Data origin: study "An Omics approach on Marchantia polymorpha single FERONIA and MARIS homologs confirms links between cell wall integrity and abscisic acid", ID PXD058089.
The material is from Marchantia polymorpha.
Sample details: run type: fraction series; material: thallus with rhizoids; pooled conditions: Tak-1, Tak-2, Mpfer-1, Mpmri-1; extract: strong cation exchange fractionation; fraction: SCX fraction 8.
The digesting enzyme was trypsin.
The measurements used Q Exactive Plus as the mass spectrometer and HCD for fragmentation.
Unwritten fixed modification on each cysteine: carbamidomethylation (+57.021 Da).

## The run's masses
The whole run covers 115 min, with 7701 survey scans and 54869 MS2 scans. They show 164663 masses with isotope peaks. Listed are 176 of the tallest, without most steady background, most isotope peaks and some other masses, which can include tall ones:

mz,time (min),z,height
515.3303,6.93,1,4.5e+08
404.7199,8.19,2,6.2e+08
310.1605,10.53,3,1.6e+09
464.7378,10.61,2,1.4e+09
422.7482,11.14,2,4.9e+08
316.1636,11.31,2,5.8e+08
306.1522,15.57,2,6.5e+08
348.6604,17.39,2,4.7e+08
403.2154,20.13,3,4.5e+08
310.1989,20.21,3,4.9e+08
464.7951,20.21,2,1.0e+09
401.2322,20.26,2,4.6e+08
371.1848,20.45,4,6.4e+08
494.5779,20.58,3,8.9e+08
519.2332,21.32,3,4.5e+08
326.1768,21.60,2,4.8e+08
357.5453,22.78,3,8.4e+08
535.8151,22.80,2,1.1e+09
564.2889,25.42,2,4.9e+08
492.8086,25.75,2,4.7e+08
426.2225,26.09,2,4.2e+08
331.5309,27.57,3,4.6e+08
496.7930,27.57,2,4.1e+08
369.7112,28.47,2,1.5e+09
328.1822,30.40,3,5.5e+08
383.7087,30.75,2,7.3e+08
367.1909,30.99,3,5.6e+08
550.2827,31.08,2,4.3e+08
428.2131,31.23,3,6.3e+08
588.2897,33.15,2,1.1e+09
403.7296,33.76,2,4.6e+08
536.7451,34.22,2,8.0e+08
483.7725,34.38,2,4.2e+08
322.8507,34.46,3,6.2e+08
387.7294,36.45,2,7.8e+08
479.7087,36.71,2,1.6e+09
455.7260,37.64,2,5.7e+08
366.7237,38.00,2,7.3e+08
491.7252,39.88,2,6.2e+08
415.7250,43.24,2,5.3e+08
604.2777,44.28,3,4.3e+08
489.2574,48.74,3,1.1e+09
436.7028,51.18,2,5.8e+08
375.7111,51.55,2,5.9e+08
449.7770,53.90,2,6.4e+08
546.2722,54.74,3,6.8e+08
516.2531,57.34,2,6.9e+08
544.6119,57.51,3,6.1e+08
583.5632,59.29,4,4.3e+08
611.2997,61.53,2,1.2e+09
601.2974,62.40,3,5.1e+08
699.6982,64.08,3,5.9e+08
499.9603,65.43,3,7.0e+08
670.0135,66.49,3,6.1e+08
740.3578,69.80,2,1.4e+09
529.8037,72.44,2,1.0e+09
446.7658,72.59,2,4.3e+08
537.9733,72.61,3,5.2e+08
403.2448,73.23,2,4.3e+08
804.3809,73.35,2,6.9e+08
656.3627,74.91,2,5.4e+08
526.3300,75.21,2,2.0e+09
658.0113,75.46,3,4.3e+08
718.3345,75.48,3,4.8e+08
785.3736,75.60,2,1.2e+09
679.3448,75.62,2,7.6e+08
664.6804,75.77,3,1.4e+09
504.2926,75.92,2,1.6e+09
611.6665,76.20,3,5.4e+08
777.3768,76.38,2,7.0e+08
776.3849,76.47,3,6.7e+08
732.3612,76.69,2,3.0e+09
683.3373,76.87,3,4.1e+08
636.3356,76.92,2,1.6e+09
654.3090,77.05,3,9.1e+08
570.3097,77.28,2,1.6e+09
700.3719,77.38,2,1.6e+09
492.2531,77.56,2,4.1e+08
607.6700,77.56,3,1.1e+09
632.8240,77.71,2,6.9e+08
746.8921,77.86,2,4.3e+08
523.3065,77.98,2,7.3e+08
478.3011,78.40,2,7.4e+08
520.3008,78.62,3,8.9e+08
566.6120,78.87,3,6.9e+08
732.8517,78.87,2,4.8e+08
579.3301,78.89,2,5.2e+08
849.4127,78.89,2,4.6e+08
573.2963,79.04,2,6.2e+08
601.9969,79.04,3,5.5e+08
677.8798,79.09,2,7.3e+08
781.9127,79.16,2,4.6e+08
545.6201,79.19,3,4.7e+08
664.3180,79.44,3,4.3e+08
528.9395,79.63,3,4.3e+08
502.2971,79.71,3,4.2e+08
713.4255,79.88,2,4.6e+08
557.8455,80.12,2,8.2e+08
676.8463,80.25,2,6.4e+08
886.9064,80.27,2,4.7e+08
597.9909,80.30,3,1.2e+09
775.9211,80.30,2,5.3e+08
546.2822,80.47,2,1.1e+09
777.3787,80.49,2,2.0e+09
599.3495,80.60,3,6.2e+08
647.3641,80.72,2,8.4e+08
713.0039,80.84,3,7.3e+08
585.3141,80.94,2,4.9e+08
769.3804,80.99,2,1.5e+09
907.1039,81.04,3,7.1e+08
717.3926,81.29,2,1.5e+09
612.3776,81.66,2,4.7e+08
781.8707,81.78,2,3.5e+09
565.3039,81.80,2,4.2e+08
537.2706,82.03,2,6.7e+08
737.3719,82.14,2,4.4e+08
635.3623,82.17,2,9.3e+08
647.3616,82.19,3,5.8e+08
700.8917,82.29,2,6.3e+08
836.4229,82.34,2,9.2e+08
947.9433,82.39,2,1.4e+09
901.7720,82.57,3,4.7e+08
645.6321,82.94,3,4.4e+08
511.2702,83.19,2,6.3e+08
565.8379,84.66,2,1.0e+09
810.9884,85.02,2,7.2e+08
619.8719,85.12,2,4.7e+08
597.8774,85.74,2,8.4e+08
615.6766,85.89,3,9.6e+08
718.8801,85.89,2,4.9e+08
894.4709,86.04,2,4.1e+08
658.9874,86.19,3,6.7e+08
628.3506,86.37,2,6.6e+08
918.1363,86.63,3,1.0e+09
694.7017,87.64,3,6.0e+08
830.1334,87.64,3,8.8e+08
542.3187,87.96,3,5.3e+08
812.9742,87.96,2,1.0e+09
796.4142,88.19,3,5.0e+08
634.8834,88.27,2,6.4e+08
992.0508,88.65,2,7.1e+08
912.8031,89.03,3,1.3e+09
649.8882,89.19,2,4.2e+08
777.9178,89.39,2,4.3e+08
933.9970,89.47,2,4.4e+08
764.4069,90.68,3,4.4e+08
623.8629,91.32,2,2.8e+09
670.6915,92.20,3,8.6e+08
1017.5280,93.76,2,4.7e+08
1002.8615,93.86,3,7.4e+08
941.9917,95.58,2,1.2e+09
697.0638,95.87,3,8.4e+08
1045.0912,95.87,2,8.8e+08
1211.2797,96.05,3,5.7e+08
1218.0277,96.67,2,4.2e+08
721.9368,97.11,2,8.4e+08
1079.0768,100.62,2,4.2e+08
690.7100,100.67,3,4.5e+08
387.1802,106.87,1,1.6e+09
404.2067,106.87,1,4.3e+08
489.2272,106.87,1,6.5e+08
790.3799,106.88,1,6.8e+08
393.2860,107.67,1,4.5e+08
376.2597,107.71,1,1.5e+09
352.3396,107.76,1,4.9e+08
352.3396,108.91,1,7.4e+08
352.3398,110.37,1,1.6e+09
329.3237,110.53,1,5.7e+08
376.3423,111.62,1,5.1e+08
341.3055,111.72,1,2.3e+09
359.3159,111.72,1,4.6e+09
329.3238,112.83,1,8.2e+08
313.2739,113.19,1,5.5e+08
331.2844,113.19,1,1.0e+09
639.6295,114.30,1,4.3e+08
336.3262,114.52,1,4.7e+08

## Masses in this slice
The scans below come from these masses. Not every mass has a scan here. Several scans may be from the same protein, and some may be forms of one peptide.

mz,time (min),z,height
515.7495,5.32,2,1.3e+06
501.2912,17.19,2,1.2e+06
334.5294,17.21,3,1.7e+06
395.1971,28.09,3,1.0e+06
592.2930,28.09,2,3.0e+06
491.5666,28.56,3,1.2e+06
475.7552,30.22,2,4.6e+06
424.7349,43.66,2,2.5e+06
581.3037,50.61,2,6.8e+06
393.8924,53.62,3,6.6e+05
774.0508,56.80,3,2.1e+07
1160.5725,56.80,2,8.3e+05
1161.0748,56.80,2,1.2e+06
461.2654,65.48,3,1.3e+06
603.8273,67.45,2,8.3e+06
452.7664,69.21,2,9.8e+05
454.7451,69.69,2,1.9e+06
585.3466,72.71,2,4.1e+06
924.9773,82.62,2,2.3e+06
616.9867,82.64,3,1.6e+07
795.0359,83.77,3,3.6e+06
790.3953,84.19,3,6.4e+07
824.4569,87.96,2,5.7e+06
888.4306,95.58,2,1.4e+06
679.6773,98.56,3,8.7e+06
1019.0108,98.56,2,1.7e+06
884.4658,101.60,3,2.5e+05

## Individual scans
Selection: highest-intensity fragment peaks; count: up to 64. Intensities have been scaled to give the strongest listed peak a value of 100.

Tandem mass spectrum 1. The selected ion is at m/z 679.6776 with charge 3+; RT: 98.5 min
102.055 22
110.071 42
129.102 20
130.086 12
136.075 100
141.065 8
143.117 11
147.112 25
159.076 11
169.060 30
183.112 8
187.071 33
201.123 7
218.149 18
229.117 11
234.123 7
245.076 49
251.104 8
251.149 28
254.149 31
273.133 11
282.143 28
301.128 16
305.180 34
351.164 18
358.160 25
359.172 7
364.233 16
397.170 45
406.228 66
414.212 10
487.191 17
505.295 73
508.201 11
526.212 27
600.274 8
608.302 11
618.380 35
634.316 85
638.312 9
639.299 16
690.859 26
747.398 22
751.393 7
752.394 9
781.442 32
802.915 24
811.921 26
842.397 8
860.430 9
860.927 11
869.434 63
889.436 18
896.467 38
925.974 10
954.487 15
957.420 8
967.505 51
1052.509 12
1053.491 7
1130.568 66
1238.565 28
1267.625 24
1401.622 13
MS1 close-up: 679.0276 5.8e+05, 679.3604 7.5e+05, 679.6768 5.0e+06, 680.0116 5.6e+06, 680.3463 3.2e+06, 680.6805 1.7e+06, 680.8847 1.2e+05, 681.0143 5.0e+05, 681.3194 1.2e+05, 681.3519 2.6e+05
Possible identities:
  EGLDELLHYADYLVTSAK, 0.99
Assigned peaks: 102.055 (a1), 110.071 (Imm-H), 129.102 (y1-H2O), 130.086 (y1-NH3), 136.075 (Imm-Y), 147.112 (y1), 159.076 (a2), 169.060 (b2-H2O), 187.071 (b2), 201.123 (y2-NH3), 218.149 (y2), 229.117 (int(LD)), 245.076 (int(DE)), 251.149 (int(LH)), 273.133 (int(HY-CO)), 282.143 (b3-H2O), 301.128 (int(HY)), 305.180 (y3), 358.160 (int(LDE)), 364.233 (int(LLH)), 397.170 (b4-H2O), 406.228 (y4), 414.212 (int(LHY)), 487.191 (int(HYAD)), 505.295 (y5), 526.212 (b5-H2O), 618.380 (y6), 634.316 (y11++), 639.299 (b6-H2O), 690.859 (y12++), 747.398 (y13++), 781.442 (y7), 802.915 (y14-H2O++), 811.921 (y14++), 860.430 (y15-H2O++), 860.927 (y15-NH3++), 869.434 (y15++), 889.436 (b8-H2O), 896.467 (y8), 925.974 (y16++), 954.487 (y17++), 967.505 (y9), 1052.509 (b9-H2O), 1130.568 (y10), 1238.565 (b11-H2O), 1267.625 (y11), 1401.622 (b12-H2O)

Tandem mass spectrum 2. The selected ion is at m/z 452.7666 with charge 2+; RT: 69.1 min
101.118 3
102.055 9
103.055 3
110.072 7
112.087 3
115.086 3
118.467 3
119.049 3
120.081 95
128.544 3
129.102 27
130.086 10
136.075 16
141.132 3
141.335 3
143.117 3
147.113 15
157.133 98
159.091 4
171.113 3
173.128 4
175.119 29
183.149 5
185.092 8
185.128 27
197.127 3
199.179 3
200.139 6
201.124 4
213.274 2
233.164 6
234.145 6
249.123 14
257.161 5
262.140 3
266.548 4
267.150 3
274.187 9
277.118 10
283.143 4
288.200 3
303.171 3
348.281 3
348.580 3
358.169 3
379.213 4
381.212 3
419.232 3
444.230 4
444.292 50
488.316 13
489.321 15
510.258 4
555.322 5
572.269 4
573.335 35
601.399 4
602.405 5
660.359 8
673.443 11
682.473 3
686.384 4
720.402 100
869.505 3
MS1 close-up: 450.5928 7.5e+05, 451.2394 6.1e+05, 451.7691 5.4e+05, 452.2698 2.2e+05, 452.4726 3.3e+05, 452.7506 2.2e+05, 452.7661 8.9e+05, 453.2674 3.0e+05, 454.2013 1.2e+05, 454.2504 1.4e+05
Possible identities:
  AIFEGIVR, 0.85
  something unlisted, 0.15
Assigned peaks: 102.055 (Imm-E), 112.087 (Imm-R-NH3), 120.081 (Imm-F), 143.117 (int(GI-CO)), 157.133 (a2), 171.113 (int(GI)), 175.119 (y1), 185.128 (b2), 249.123 (int(FE-CO)), 257.161 (y2-NH3), 274.187 (y2), 277.118 (int(FE)), 444.292 (y4), 555.322 (y5-H2O), 573.335 (y5), 720.402 (y6)

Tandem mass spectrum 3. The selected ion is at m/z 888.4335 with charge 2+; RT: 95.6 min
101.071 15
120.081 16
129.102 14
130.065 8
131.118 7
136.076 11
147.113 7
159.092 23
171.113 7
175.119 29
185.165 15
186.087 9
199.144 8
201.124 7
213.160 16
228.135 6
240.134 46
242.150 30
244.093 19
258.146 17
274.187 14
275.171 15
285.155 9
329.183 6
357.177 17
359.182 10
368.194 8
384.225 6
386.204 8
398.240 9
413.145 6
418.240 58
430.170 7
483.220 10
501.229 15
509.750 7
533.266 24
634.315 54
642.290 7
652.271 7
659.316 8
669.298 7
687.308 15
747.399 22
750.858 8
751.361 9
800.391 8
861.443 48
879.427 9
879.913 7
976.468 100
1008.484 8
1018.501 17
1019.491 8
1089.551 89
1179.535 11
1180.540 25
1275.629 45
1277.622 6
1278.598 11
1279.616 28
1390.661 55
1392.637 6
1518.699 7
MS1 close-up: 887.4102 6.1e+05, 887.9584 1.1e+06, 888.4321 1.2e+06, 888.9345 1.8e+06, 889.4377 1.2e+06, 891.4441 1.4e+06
Possible identities:
  GSLQDWLDNLTDGSVR, 0.99
Assigned peaks: 101.071 (Imm-Q), 159.092 (Imm-W), 175.119 (y1), 201.124 (int(SL)), 228.135 (int(NL)), 240.134 (b3-H2O), 242.150 (int(LQ)), 244.093 (int(QD)), 258.146 (b3), 274.187 (y2), 329.183 (int(SLQ)), 357.177 (int(LQD)), 368.194 (b4-H2O), 386.204 (b4), 418.240 (y4), 430.170 (int(QDW)), 483.220 (b5-H2O), 501.229 (b5), 533.266 (y5), 634.315 (y6), 659.316 (a6), 669.298 (b6-H2O), 687.308 (b6), 747.399 (y7), 750.858 (y13-H2O++), 751.361 (y13-H2O++ isotope), 800.391 (b7), 861.443 (y8), 879.427 (parent-H2O++), 879.913 (parent-NH3++), 976.468 (y9), 1089.551 (y10), 1275.629 (y11), 1390.661 (y12)

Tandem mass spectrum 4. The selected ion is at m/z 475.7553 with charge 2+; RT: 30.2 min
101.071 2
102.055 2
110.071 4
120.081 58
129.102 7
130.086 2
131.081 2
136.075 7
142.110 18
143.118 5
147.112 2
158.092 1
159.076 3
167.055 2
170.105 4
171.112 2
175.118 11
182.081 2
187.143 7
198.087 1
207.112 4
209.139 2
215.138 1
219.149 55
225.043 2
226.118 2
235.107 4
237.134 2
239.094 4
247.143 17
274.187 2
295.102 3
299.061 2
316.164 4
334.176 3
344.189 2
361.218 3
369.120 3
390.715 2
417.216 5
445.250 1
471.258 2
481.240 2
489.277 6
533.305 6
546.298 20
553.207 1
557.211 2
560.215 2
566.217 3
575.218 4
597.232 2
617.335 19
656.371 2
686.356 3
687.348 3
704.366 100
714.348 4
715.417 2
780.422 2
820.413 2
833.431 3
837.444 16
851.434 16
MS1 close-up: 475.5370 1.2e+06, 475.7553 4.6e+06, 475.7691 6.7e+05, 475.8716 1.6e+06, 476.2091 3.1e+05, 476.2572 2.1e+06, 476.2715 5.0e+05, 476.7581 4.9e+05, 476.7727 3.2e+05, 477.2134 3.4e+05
Possible identities:
  VFSAGQSVR, 0.99
Assigned peaks: 101.071 (Imm-Q), 120.081 (Imm-F), 131.081 (int(SA-CO)), 158.092 (y1-NH3), 159.076 (int(SA)), 175.118 (y1), 207.112 (int(FS-CO)), 219.149 (a2), 235.107 (int(FS)), 247.143 (b2), 274.187 (y2), 316.164 (b3-H2O), 334.176 (b3), 344.189 (y3-NH3), 361.218 (y3), 417.216 (y8-H2O++), 489.277 (y4), 546.298 (y5), 617.335 (y6), 686.356 (y7-H2O), 704.366 (y7), 833.431 (y8-H2O), 851.434 (y8)

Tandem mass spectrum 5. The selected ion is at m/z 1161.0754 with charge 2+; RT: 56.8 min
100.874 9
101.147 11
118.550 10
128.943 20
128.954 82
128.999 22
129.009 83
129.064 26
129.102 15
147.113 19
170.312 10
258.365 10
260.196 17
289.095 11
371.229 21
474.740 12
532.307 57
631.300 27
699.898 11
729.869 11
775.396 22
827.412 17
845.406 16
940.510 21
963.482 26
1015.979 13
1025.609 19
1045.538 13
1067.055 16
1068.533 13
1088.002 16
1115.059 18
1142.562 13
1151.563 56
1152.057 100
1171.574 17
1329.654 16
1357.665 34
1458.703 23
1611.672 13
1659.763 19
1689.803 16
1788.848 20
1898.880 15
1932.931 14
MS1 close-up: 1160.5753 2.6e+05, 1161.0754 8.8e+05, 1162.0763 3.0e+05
Possible identities:
  ACGVSRPVIACSVTSNEGSQLK isolated at M+1, 0.99
Assigned peaks: 129.102 (y1-H2O), 147.113 (y1), 260.196 (y2), 289.095 (b3), 371.229 (y3-NH3), 532.307 (y5), 631.300 (b6), 729.869 (b14++), 775.396 (y7), 827.412 (b8), 845.406 (y8-NH3), 940.510 (b9), 963.482 (y9), 1151.563 (parent-H2O++), 1152.057 (parent-NH3++), 1171.574 (b11), 1357.665 (b13), 1458.703 (b14), 1659.763 (b16), 1788.848 (b17)

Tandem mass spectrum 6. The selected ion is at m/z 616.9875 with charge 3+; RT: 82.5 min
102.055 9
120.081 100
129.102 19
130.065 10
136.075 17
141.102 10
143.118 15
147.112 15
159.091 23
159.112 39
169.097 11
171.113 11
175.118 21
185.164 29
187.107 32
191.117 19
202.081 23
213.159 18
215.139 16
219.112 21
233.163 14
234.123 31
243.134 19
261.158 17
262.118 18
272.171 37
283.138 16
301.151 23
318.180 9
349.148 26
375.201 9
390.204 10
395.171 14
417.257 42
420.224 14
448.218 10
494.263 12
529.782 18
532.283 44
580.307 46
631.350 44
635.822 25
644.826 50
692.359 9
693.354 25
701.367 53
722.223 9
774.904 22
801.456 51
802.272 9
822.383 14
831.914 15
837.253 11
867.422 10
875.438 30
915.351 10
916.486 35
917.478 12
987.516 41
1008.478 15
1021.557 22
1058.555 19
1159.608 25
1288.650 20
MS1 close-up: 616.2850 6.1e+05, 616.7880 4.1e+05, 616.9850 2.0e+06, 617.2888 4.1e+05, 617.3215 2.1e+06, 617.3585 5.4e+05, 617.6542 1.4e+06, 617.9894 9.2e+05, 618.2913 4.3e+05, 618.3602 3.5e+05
Possible identities:
  VSNFLETAADGLVDGGRK, 0.99
Assigned peaks: 102.055 (Imm-E), 120.081 (Imm-F), 129.102 (y1-H2O), 143.118 (int(GL-CO)), 147.112 (y1), 159.112 (a2), 169.097 (b2-H2O), 171.113 (int(GL)), 185.164 (int(LV-CO)), 187.107 (b2), 202.081 (int(SN)), 213.159 (int(LV)), 215.139 (int(LE-CO)), 233.163 (int(FL-CO)), 234.123 (int(NF-CO)), 243.134 (int(LE)), 261.158 (int(FL)), 262.118 (int(NF)), 283.138 (b3-H2O), 301.151 (b3), 349.148 (int(SNF)), 375.201 (int(NFL)), 390.204 (int(FLE)), 417.257 (y4), 420.224 (a4), 448.218 (b4), 494.263 (y10++), 529.782 (y11++), 532.283 (y5), 580.307 (y12++), 631.350 (y6), 635.822 (y13-H2O++), 644.826 (y13++), 692.359 (y14-H2O++), 701.367 (y14++), 774.904 (y15++), 801.456 (y8), 831.914 (y16++), 875.438 (y17++), 916.486 (y9), 987.516 (y10), 1058.555 (y11), 1159.608 (y12), 1288.650 (y13)

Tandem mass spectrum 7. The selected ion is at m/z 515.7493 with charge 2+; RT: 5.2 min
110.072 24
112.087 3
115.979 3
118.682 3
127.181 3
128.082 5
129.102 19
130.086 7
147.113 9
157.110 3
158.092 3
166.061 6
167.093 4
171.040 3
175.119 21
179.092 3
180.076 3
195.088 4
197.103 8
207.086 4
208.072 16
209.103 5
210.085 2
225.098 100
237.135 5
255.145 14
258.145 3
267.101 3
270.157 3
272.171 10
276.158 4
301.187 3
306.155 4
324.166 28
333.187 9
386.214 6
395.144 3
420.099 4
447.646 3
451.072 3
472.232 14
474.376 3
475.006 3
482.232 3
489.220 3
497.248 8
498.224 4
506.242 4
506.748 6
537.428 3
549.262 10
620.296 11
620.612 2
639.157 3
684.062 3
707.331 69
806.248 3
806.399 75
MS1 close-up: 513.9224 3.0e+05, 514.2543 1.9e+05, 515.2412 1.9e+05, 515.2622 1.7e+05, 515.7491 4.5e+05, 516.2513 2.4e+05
Possible identities:
  SHVSASEGTR, 0.99
Assigned peaks: 110.072 (Imm-H), 112.087 (Imm-R-NH3), 157.110 (y1-H2O), 158.092 (y1-NH3), 175.119 (y1), 197.103 (a2), 207.086 (b2-H2O), 225.098 (b2), 237.135 (int(HV)), 258.145 (int(VSA)), 306.155 (b3-H2O), 324.166 (b3), 333.187 (y3), 472.232 (y9++), 482.232 (b5), 506.748 (parent-H2O++), 549.262 (y5), 620.296 (y6), 707.331 (y7), 806.399 (y8)

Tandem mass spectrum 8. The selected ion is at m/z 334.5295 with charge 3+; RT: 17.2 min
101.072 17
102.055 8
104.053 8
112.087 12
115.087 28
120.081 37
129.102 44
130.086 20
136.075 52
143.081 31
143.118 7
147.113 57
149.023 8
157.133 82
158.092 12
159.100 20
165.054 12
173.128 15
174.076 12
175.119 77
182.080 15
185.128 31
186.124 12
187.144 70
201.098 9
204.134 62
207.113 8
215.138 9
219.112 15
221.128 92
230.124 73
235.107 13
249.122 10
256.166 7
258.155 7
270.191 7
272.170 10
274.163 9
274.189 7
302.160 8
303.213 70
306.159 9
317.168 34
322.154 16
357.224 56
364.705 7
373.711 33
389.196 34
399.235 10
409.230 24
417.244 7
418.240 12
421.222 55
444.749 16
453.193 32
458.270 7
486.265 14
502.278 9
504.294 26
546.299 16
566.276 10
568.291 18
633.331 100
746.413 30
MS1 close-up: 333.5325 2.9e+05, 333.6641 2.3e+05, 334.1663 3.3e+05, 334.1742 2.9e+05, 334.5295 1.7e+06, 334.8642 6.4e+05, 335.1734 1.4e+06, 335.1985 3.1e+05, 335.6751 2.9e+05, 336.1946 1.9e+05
Possible identities:
  IAALSQDKR, 0.99
Assigned peaks: 101.072 (Imm-Q), 112.087 (Imm-R-NH3), 157.133 (a2), 158.092 (y1-NH3), 175.119 (y1), 185.128 (b2), 256.166 (b3), 303.213 (y2), 317.168 (y5++), 364.705 (y6-H2O++), 373.711 (y6++), 409.230 (y7++), 418.240 (y3), 444.749 (y8++), 546.299 (y4), 633.331 (y5), 746.413 (y6)

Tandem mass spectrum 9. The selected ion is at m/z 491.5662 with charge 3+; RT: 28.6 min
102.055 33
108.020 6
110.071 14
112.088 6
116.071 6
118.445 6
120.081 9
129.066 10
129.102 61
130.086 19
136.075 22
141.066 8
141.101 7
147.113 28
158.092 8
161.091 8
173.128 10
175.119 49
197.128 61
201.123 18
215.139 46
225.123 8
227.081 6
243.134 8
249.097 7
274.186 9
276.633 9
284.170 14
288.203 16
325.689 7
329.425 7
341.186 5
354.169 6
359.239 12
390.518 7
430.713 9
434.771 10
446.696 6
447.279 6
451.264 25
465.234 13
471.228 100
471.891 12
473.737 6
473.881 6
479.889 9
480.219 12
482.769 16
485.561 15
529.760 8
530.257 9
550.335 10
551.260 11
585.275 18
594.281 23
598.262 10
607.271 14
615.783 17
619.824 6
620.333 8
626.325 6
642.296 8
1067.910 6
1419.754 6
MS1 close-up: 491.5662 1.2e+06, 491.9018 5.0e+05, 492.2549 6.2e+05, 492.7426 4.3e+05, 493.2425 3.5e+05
Possible identities: no reliable match

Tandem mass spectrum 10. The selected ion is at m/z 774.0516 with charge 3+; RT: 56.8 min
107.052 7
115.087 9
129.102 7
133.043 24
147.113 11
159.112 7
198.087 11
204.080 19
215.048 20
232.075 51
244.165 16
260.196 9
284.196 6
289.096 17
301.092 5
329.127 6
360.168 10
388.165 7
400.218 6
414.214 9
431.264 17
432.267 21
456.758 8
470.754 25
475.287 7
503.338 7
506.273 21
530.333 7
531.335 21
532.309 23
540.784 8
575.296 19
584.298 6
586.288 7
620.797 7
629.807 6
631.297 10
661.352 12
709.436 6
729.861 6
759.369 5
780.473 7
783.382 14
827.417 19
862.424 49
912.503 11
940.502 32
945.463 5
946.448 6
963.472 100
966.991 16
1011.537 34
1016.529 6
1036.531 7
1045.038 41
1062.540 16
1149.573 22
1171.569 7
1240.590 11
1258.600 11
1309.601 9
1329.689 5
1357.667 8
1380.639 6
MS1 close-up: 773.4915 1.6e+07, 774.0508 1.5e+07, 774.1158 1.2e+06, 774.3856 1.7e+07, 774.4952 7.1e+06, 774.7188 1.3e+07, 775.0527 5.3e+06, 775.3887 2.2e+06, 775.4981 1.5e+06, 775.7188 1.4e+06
Possible identities:
  ACGVSRPVIACSVTSNEGSQLK, 0.99
Assigned peaks: 129.102 (y1-H2O), 133.043 (Imm-C(cam)), 147.113 (y1), 204.080 (a2), 232.075 (b2), 260.196 (y2), 284.196 (int(VIA)), 289.096 (b3), 360.168 (a4), 388.165 (b4), 414.214 (b8++), 470.754 (b9++), 475.287 (y4), 506.273 (b10++), 532.309 (y5), 586.288 (b11++), 620.797 (b12-H2O++), 629.807 (b12++), 631.297 (b6), 661.352 (y6), 729.861 (b14++), 827.417 (b8), 862.424 (y8), 912.503 (a9), 940.502 (b9), 945.463 (y9-H2O), 946.448 (y9-NH3), 963.472 (y9), 966.991 (y18++), 1011.537 (b10), 1016.529 (y19++), 1036.531 (y20-NH3++), 1045.038 (y20++), 1062.540 (y10), 1149.573 (y11), 1171.569 (b11), 1240.590 (b12-H2O), 1258.600 (b12), 1309.601 (y12), 1357.667 (b13), 1380.639 (y13)

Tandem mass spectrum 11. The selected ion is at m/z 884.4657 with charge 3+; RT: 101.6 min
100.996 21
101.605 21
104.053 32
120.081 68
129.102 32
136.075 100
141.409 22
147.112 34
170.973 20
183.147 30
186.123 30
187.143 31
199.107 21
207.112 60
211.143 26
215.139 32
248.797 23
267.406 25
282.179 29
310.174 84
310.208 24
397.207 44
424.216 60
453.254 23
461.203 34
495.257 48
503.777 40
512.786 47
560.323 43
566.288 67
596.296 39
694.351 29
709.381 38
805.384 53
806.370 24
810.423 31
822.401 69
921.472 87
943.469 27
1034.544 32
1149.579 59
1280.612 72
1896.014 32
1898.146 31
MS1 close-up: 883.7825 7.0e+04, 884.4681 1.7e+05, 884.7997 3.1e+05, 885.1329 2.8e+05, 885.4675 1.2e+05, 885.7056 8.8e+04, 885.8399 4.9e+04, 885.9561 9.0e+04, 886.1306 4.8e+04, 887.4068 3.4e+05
Possible identities:
  AYPLADAQLTITIMDIVQQAANYK, 0.90
Assigned peaks: 104.053 (Imm-M), 129.102 (y1-H2O), 136.075 (Imm-Y), 147.112 (y1), 183.147 (int(PL-CO)), 187.143 (int(LT-CO)), 207.112 (a2), 211.143 (int(PL)), 215.139 (int(LT)), 282.179 (int(PLA)), 310.174 (y2), 397.207 (int(PLAD)), 424.216 (y3), 461.203 (int(TIMD)), 495.257 (y4), 566.288 (y5), 596.296 (int(PLADAQ)), 694.351 (y6), 805.384 (y7-NH3), 822.401 (y7), 921.472 (y8), 943.469 (b9), 1034.544 (y9), 1149.579 (y10), 1280.612 (y11)

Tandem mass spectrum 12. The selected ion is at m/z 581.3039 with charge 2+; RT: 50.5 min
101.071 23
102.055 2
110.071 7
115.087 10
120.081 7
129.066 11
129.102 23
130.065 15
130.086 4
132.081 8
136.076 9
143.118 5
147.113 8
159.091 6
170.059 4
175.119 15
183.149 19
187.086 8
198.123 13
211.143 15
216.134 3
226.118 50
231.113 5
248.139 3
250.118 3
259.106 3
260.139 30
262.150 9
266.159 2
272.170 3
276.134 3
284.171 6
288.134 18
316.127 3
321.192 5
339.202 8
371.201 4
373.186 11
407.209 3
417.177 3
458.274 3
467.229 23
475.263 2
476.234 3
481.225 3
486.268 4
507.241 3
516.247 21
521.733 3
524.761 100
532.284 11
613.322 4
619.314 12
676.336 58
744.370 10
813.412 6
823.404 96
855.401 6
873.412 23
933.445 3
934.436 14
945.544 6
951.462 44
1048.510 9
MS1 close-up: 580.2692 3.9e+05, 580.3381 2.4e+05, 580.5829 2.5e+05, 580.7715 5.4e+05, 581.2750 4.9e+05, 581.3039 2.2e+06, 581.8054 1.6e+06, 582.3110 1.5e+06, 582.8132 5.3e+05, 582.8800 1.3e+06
Possible identities:
  LPQFGSGNVSR, 0.99
Assigned peaks: 101.071 (Imm-Q), 120.081 (Imm-F), 175.119 (y1), 183.149 (a2), 198.123 (int(PQ-CO)), 211.143 (b2), 226.118 (int(PQ)), 248.139 (int(QF-CO)), 262.150 (y2), 276.134 (int(QF)), 316.127 (int(GSGN)), 321.192 (b3-H2O), 339.202 (b3), 373.186 (int(PQF)), 458.274 (a4), 467.229 (y9-H2O++), 475.263 (y4), 476.234 (y9++), 486.268 (b4), 516.247 (y10-NH3++), 524.761 (y10++), 532.284 (y5), 619.314 (y6), 676.336 (y7), 823.404 (y8), 933.445 (y9-H2O), 934.436 (y9-NH3), 951.462 (y9), 1048.510 (y10)

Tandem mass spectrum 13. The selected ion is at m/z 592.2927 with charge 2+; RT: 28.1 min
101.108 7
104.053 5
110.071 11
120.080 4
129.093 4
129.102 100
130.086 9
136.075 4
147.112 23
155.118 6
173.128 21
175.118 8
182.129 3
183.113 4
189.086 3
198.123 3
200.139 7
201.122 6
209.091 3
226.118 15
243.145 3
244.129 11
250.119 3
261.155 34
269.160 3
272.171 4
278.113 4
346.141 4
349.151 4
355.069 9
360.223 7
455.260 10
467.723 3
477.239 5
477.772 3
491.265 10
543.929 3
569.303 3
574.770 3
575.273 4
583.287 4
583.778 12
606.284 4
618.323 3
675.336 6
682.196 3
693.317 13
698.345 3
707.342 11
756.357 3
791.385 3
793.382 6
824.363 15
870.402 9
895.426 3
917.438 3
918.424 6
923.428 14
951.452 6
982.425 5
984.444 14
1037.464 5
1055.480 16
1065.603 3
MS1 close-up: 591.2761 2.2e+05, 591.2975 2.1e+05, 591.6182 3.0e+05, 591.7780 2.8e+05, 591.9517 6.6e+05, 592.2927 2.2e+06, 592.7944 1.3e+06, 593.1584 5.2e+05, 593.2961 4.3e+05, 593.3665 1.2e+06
Possible identities:
  KANYTDMVNK, 0.99
Assigned peaks: 101.108 (a1), 104.053 (Imm-M), 129.102 (y1-H2O), 130.086 (y1-NH3), 136.075 (Imm-Y), 147.112 (y1), 182.129 (b2-H2O), 183.113 (b2-NH3), 200.139 (b2), 243.145 (y2-H2O), 244.129 (y2-NH3), 250.119 (int(NY-CO)), 261.155 (y2), 278.113 (int(NY)), 346.141 (int(DMV)), 349.151 (int(ANY)), 360.223 (y3), 477.239 (b4), 491.265 (y4), 583.287 (parent-H2O++), 583.778 (parent-NH3++), 606.284 (y5), 693.317 (b6), 707.342 (y6), 824.363 (b7), 870.402 (y7), 895.426 (a8), 923.428 (b8), 984.444 (y8), 1037.464 (b9), 1055.480 (y9)

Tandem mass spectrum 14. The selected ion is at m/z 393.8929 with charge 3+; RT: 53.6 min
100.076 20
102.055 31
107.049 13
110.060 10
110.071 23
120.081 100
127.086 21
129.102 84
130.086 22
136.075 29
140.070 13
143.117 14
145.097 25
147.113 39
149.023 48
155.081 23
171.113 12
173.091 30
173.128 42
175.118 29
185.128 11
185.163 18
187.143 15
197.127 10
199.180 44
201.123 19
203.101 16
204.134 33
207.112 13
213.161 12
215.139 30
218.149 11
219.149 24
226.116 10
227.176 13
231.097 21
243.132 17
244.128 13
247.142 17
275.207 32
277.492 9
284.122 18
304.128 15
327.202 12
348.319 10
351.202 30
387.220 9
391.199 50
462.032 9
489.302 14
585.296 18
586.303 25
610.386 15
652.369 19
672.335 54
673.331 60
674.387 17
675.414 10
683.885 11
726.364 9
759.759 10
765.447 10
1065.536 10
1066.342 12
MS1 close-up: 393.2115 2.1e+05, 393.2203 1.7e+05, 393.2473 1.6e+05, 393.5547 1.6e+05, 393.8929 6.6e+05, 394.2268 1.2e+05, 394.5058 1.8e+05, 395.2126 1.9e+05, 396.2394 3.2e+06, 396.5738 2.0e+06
Possible identities: no confident match

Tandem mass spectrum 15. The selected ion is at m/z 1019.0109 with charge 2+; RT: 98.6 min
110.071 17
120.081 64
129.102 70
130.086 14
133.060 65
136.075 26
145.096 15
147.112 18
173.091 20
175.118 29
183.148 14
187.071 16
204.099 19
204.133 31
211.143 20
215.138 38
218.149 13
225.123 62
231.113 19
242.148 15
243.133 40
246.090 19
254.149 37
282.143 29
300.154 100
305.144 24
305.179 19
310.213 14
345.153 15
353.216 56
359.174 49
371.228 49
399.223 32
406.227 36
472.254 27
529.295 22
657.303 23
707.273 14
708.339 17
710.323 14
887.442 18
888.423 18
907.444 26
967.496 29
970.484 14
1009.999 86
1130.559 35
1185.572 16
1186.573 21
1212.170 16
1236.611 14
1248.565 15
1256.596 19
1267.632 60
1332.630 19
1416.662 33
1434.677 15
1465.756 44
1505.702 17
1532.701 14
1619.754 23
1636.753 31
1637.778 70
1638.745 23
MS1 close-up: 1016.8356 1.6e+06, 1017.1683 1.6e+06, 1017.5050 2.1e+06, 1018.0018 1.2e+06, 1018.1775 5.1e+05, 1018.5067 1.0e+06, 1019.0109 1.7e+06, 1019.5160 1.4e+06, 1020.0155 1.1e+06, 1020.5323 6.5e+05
Same neutral mass as scan 1, in a different charge state and at about the same time. Shared peaks include that scan's b2, y1, y2, y3, y4, y9, y10 and y11.
Possible identities:
  EGLDELLHYADYLVTSAK, 0.99
Assigned peaks: 110.071 (Imm-H), 129.102 (y1-H2O), 130.086 (y1-NH3), 136.075 (Imm-Y), 147.112 (y1), 187.071 (b2), 218.149 (y2), 282.143 (b3-H2O), 300.154 (b3), 305.179 (y3), 406.227 (y4), 657.303 (b6), 710.323 (b12++), 907.444 (b8), 967.496 (y9), 1009.999 (parent-H2O++), 1130.559 (y10), 1256.596 (b11), 1267.632 (y11), 1532.701 (b13)

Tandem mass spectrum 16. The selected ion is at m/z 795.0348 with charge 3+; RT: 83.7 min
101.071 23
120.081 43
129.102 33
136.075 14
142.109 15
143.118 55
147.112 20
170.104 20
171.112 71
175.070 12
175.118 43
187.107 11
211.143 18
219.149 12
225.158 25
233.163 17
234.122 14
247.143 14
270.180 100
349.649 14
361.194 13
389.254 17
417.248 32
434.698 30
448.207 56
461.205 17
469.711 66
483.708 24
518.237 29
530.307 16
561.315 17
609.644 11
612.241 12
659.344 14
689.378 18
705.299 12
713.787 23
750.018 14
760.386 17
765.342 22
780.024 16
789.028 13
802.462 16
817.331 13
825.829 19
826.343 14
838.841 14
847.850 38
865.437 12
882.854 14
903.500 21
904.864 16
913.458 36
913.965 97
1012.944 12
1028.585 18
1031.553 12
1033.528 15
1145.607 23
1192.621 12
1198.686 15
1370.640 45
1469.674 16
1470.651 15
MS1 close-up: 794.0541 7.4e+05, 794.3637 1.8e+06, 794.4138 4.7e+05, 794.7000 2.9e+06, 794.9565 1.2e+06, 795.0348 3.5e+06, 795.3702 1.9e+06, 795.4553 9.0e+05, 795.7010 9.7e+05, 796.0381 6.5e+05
Possible identities:
  SSSEKPEMM(ox)DVN(deam)QTLQSLWR, 0.20
  SSSEKPEM(ox)MDVN(deam)QTLQSLWR, 0.15
  SSSEKPEM(ox)MDVNQTLQSLWR isolated at M+1, 0.05
  something unlisted, 0.60
Assigned peaks, assuming the first: 101.071 (Imm-Q), 175.070 (b2), 175.118 (y1), 361.194 (y2), 561.315 (y4), 689.378 (y5), 789.028 (parent-H2O+++), 802.462 (y6), 847.850 (b15++), 903.500 (y7), 1031.553 (y8)

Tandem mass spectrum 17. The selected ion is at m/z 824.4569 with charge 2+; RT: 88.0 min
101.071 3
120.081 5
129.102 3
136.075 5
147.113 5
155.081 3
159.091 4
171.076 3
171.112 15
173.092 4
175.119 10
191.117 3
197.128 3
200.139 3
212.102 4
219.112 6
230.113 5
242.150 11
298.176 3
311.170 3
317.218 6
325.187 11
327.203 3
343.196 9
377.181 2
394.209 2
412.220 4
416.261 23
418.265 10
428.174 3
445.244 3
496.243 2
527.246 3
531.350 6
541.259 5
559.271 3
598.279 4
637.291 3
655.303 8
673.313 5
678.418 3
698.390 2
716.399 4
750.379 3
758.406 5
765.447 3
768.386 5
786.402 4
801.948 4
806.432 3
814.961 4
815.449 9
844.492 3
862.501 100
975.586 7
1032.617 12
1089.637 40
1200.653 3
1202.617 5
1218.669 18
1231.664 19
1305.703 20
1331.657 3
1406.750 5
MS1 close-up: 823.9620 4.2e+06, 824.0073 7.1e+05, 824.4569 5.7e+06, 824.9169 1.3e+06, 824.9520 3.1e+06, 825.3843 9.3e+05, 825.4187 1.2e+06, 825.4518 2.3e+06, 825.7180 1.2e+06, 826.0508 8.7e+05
Possible identities:
  LGATSEGGIPSFLTGLK, 0.90
Assigned peaks: 120.081 (Imm-F), 129.102 (y1-H2O), 147.113 (y1), 155.081 (int(AT-H2O)), 171.112 (b2), 173.092 (int(AT)), 212.102 (int(GAT-H2O)), 230.113 (int(GAT)), 242.150 (b3), 298.176 (int(IPS)), 317.218 (y3), 325.187 (b4-H2O), 343.196 (b4), 412.220 (b5-H2O), 418.265 (y4), 445.244 (int(IPSF)), 531.350 (y5), 541.259 (b6-H2O), 559.271 (b6), 598.279 (b7-H2O), 655.303 (b8-H2O), 673.313 (b8), 678.418 (y6), 758.406 (a9), 765.447 (y7), 768.386 (b9-H2O), 786.402 (b9), 815.449 (parent-H2O++), 844.492 (y8-H2O), 862.501 (y8), 975.586 (y9), 1032.617 (y10), 1089.637 (y11), 1200.653 (y12-H2O), 1218.669 (y12), 1305.703 (y13), 1406.750 (y14)

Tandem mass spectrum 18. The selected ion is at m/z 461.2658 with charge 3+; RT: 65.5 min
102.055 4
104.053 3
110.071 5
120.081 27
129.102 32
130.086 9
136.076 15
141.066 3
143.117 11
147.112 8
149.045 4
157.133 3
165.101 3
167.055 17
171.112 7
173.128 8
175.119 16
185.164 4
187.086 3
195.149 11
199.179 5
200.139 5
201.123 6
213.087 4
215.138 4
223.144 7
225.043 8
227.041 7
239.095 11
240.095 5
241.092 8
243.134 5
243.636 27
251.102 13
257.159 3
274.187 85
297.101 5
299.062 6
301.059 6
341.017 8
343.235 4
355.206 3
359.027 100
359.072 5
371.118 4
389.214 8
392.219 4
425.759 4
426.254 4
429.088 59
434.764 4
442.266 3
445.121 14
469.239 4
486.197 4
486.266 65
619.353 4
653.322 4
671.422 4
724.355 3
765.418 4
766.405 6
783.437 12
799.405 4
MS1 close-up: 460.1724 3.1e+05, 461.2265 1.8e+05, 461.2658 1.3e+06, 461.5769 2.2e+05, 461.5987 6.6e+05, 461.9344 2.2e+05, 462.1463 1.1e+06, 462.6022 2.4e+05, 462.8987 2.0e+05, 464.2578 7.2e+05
Possible identities:
  AKIEIGNGLPDVR, 0.95
Assigned peaks: 102.055 (Imm-E), 175.119 (y1), 200.139 (b2), 243.636 (y4++), 257.159 (y2-NH3), 274.187 (y2), 389.214 (y3), 392.219 (b8++), 442.266 (b4), 469.239 (y4-NH3), 486.266 (y4), 765.418 (b8-H2O), 766.405 (b8-NH3), 783.437 (b8)

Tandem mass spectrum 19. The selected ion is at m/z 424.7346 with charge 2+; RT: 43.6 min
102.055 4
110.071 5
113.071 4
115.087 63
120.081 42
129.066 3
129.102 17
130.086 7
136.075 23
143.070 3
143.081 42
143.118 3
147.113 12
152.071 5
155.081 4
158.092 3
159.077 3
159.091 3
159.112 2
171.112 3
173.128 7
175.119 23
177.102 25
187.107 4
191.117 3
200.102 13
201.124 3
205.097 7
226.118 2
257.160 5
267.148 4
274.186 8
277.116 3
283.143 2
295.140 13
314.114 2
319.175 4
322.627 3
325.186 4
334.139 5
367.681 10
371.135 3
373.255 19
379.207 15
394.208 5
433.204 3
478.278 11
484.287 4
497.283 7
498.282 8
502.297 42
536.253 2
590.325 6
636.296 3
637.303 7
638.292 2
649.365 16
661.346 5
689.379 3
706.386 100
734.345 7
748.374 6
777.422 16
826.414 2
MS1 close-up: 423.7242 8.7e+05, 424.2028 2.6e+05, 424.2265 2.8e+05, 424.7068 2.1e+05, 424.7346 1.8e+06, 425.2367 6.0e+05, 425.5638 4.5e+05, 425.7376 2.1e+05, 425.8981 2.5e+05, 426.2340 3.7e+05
Possible identities:
  AAGFEVVR, 0.99
Assigned peaks: 102.055 (Imm-E), 115.087 (a2), 120.081 (Imm-F), 129.066 (int(AG)), 143.081 (b2), 158.092 (y1-NH3), 175.119 (y1), 177.102 (int(GF-CO)), 200.102 (b3), 205.097 (int(GF)), 257.160 (y2-NH3), 274.186 (y2), 277.116 (int(FE)), 325.186 (y5++), 334.139 (int(GFE)), 373.255 (y3), 433.204 (int(GFEV)), 484.287 (y4-H2O), 502.297 (y4), 649.365 (y5), 706.386 (y6), 777.422 (y7)

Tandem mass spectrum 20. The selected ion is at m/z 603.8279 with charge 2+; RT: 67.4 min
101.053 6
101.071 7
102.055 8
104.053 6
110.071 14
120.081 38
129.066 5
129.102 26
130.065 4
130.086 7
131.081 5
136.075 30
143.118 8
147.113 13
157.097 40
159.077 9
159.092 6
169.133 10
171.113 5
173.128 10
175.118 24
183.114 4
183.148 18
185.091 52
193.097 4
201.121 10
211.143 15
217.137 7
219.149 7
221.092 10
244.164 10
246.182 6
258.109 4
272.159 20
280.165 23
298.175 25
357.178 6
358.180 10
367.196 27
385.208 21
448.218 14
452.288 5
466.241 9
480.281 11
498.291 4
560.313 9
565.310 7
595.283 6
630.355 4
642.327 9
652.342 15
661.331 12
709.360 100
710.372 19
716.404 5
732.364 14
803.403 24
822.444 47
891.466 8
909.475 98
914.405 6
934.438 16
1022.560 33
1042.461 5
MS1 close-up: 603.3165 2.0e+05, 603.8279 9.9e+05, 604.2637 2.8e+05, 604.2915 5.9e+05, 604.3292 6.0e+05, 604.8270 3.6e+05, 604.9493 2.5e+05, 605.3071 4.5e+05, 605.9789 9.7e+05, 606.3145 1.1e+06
Possible identities:
  SPLSLGSVYQR, 0.99
Assigned peaks: 101.071 (Imm-Q), 136.075 (Imm-Y), 143.118 (int(LG-CO)), 157.097 (a2), 171.113 (int(LG)), 173.128 (int(LS-CO)), 175.118 (y1), 183.114 (int(LS-H2O)), 183.148 (int(PL-CO)), 185.091 (b2), 201.121 (int(LS)), 211.143 (int(PL)), 280.165 (b3-H2O), 298.175 (b3), 367.196 (b4-H2O), 385.208 (b4), 466.241 (y3), 480.281 (b5-H2O), 498.291 (b5), 560.313 (y10++), 565.310 (y4), 652.342 (y5), 709.360 (y6), 822.444 (y7), 891.466 (y8-H2O), 909.475 (y8), 1022.560 (y9)

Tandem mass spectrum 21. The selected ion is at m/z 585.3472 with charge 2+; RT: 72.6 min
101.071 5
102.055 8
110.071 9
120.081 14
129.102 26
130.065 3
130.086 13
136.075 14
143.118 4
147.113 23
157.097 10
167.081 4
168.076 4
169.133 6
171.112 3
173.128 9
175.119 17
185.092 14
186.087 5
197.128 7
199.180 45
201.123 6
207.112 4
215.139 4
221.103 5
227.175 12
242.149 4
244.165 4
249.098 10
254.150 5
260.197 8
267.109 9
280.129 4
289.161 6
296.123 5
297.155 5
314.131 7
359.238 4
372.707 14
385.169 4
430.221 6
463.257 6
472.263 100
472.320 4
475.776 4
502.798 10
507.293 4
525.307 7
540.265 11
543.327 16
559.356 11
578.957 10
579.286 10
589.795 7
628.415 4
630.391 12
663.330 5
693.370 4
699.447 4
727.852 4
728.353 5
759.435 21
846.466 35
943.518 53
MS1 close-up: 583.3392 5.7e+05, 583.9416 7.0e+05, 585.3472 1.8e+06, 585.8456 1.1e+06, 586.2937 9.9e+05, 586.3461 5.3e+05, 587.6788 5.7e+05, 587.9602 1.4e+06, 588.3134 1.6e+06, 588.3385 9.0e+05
Possible identities:
  LIPSEASLAIR, 0.99
Assigned peaks: 102.055 (Imm-E), 157.097 (int(PS-CO)), 167.081 (int(PS-H2O)), 173.128 (int(SL-CO)), 175.119 (y1), 185.092 (int(PS)), 199.180 (a2), 201.123 (int(SL)), 227.175 (b2), 296.123 (int(PSE-H2O)), 314.131 (int(PSE)), 359.238 (y3), 385.169 (int(PSEA)), 463.257 (y9-H2O++), 472.263 (y9++), 472.320 (y4), 559.356 (y5), 630.391 (y6), 759.435 (y7), 846.466 (y8), 943.518 (y9)

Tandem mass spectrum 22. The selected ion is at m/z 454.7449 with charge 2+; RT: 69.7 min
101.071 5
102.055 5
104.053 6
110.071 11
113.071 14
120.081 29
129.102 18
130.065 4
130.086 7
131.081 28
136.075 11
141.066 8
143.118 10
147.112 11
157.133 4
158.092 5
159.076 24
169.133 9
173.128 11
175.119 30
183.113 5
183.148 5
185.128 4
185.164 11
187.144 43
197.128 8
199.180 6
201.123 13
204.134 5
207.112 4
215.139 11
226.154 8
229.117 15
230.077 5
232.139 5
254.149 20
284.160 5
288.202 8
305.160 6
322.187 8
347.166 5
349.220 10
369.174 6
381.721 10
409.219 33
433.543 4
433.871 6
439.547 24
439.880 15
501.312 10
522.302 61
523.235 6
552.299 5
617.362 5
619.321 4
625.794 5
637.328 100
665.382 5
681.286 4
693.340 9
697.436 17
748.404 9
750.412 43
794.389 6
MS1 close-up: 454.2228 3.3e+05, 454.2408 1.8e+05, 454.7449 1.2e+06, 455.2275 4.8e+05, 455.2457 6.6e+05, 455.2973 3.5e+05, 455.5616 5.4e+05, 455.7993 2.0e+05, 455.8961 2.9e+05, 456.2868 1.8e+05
Possible identities:
  GTLDLSFR, 0.99
Assigned peaks: 120.081 (Imm-F), 131.081 (a2), 141.066 (b2-H2O), 158.092 (y1-NH3), 159.076 (b2), 173.128 (int(LS-CO)), 175.119 (y1), 183.113 (int(LS-H2O)), 187.144 (int(TL-CO)), 197.128 (int(TL-H2O)), 201.123 (int(LS)), 215.139 (int(TL)), 229.117 (int(LD)), 254.149 (b3-H2O), 305.160 (y2-NH3), 322.187 (y2), 369.174 (b4-H2O), 409.219 (y3), 522.302 (y4), 619.321 (y5-H2O), 637.328 (y5), 750.412 (y6)

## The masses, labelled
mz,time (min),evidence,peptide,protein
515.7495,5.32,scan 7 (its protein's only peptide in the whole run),SHVSASEGTR,HhH-GPD domain-containing protein (A0A176W3X0) (rests on one peptide)
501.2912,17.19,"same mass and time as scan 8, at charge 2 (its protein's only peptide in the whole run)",IAALSQDKR,BZIP domain-containing protein (A0AAF6APG6) (rests on one peptide)
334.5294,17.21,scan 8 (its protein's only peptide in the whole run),IAALSQDKR,BZIP domain-containing protein (A0AAF6APG6) (rests on one peptide)
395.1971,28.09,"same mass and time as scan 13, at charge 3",KANYTDMVNK,Methyltransferase (A0A176WLD1)
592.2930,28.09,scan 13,KANYTDMVNK,Methyltransferase (A0A176WLD1)
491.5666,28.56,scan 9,unlabelled,-
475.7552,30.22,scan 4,VFSAGQSVR,S1 motif domain-containing protein (A0AAF6APH8)
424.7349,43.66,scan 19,AAGFEVVR,Methyltransferase (A0A176WLD1)
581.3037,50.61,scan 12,LPQFGSGNVSR,Plastid lipid-associated protein/fibrillin conserved domain-containing protein (A0A176WRV5)
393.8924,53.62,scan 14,unlabelled,-
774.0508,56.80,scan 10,ACGVSRPVIACSVTSNEGSQLK,Ribosomal protein eL8/eL30/eS12/Gadd45 domain-containing protein (A0A176VR40)
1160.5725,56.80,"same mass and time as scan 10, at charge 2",ACGVSRPVIACSVTSNEGSQLK,Ribosomal protein eL8/eL30/eS12/Gadd45 domain-containing protein (A0A176VR40)
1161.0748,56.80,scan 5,ACGVSRPVIACSVTSNEGSQLK isolated at M+1,Ribosomal protein eL8/eL30/eS12/Gadd45 domain-containing protein (A0A176VR40)
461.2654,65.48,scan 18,AKIEIGNGLPDVR,Methyltransferase (A0A176WLD1)
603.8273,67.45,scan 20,SPLSLGSVYQR,Plastid lipid-associated protein/fibrillin conserved domain-containing protein (A0A176WRV5)
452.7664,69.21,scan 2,AIFEGIVR,S1 motif domain-containing protein (A0AAF6APH8)
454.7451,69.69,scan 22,GTLDLSFR,S1 motif domain-containing protein (A0AAF6APH8)
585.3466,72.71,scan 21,LIPSEASLAIR,Uncharacterized protein (A0AAF6BDF8)
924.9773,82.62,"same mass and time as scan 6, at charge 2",VSNFLETAADGLVDGGRK,Methyltransferase (A0A176WLD1)
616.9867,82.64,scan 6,VSNFLETAADGLVDGGRK,Methyltransferase (A0A176WLD1)
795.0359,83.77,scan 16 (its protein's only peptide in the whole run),SSSEKPEMM(ox)DVN(deam)QTLQSLWR (only a guess),"Carbohydrate kinase PfkB domain-containing protein (A0A176VFG3), if the peptide is right (rests on one peptide)"
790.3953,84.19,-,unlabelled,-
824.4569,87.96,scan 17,LGATSEGGIPSFLTGLK,Uncharacterized protein (A0AAF6BDF8)
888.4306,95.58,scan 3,GSLQDWLDNLTDGSVR,Uncharacterized protein (A0AAF6BDF8)
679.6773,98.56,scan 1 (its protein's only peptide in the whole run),EGLDELLHYADYLVTSAK,Carbohydrate kinase PfkB domain-containing protein (A0A176VFG3) (rests on one peptide)
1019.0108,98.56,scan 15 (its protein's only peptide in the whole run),EGLDELLHYADYLVTSAK,Carbohydrate kinase PfkB domain-containing protein (A0A176VFG3) (rests on one peptide)
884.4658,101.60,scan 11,AYPLADAQLTITIMDIVQQAANYK,Ribosomal protein eL8/eL30/eS12/Gadd45 domain-containing protein (A0A176VR40)

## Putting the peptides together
- Scans 2, 4 and 22: 3 peptides of S1 motif domain-containing protein (Mp_1g12810, A0AAF6APH8). These scans cover residues 856-864, 1278-1285 and 1900-1907 of its 1985 residues.
- Scans 3, 17 and 21: 3 peptides of Uncharacterized protein (Mp_5g00410, A0AAF6BDF8). These scans cover residues 208-218, 958-974 and 1049-1064 of its 1152 residues.
- Scans 5, 10 and 11: 2 peptides of Ribosomal protein eL8/eL30/eS12/Gadd45 domain-containing protein (AXG93_2035s1750, A0A176VR40). These scans cover residues 12-35 and 94-115 of its 130 residues.
- Scans 6, 13, 18 and 19: 4 peptides of Methyltransferase (AXG93_3005s1130, A0A176WLD1). These scans cover residues 41-50, 221-233, 244-251 and 307-324 of its 340 residues.
- Scans 12 and 20: 2 peptides of Plastid lipid-associated protein/fibrillin conserved domain-containing protein (AXG93_4225s1550, A0A176WRV5). These scans cover residues 163-173 and 242-252 of its 282 residues.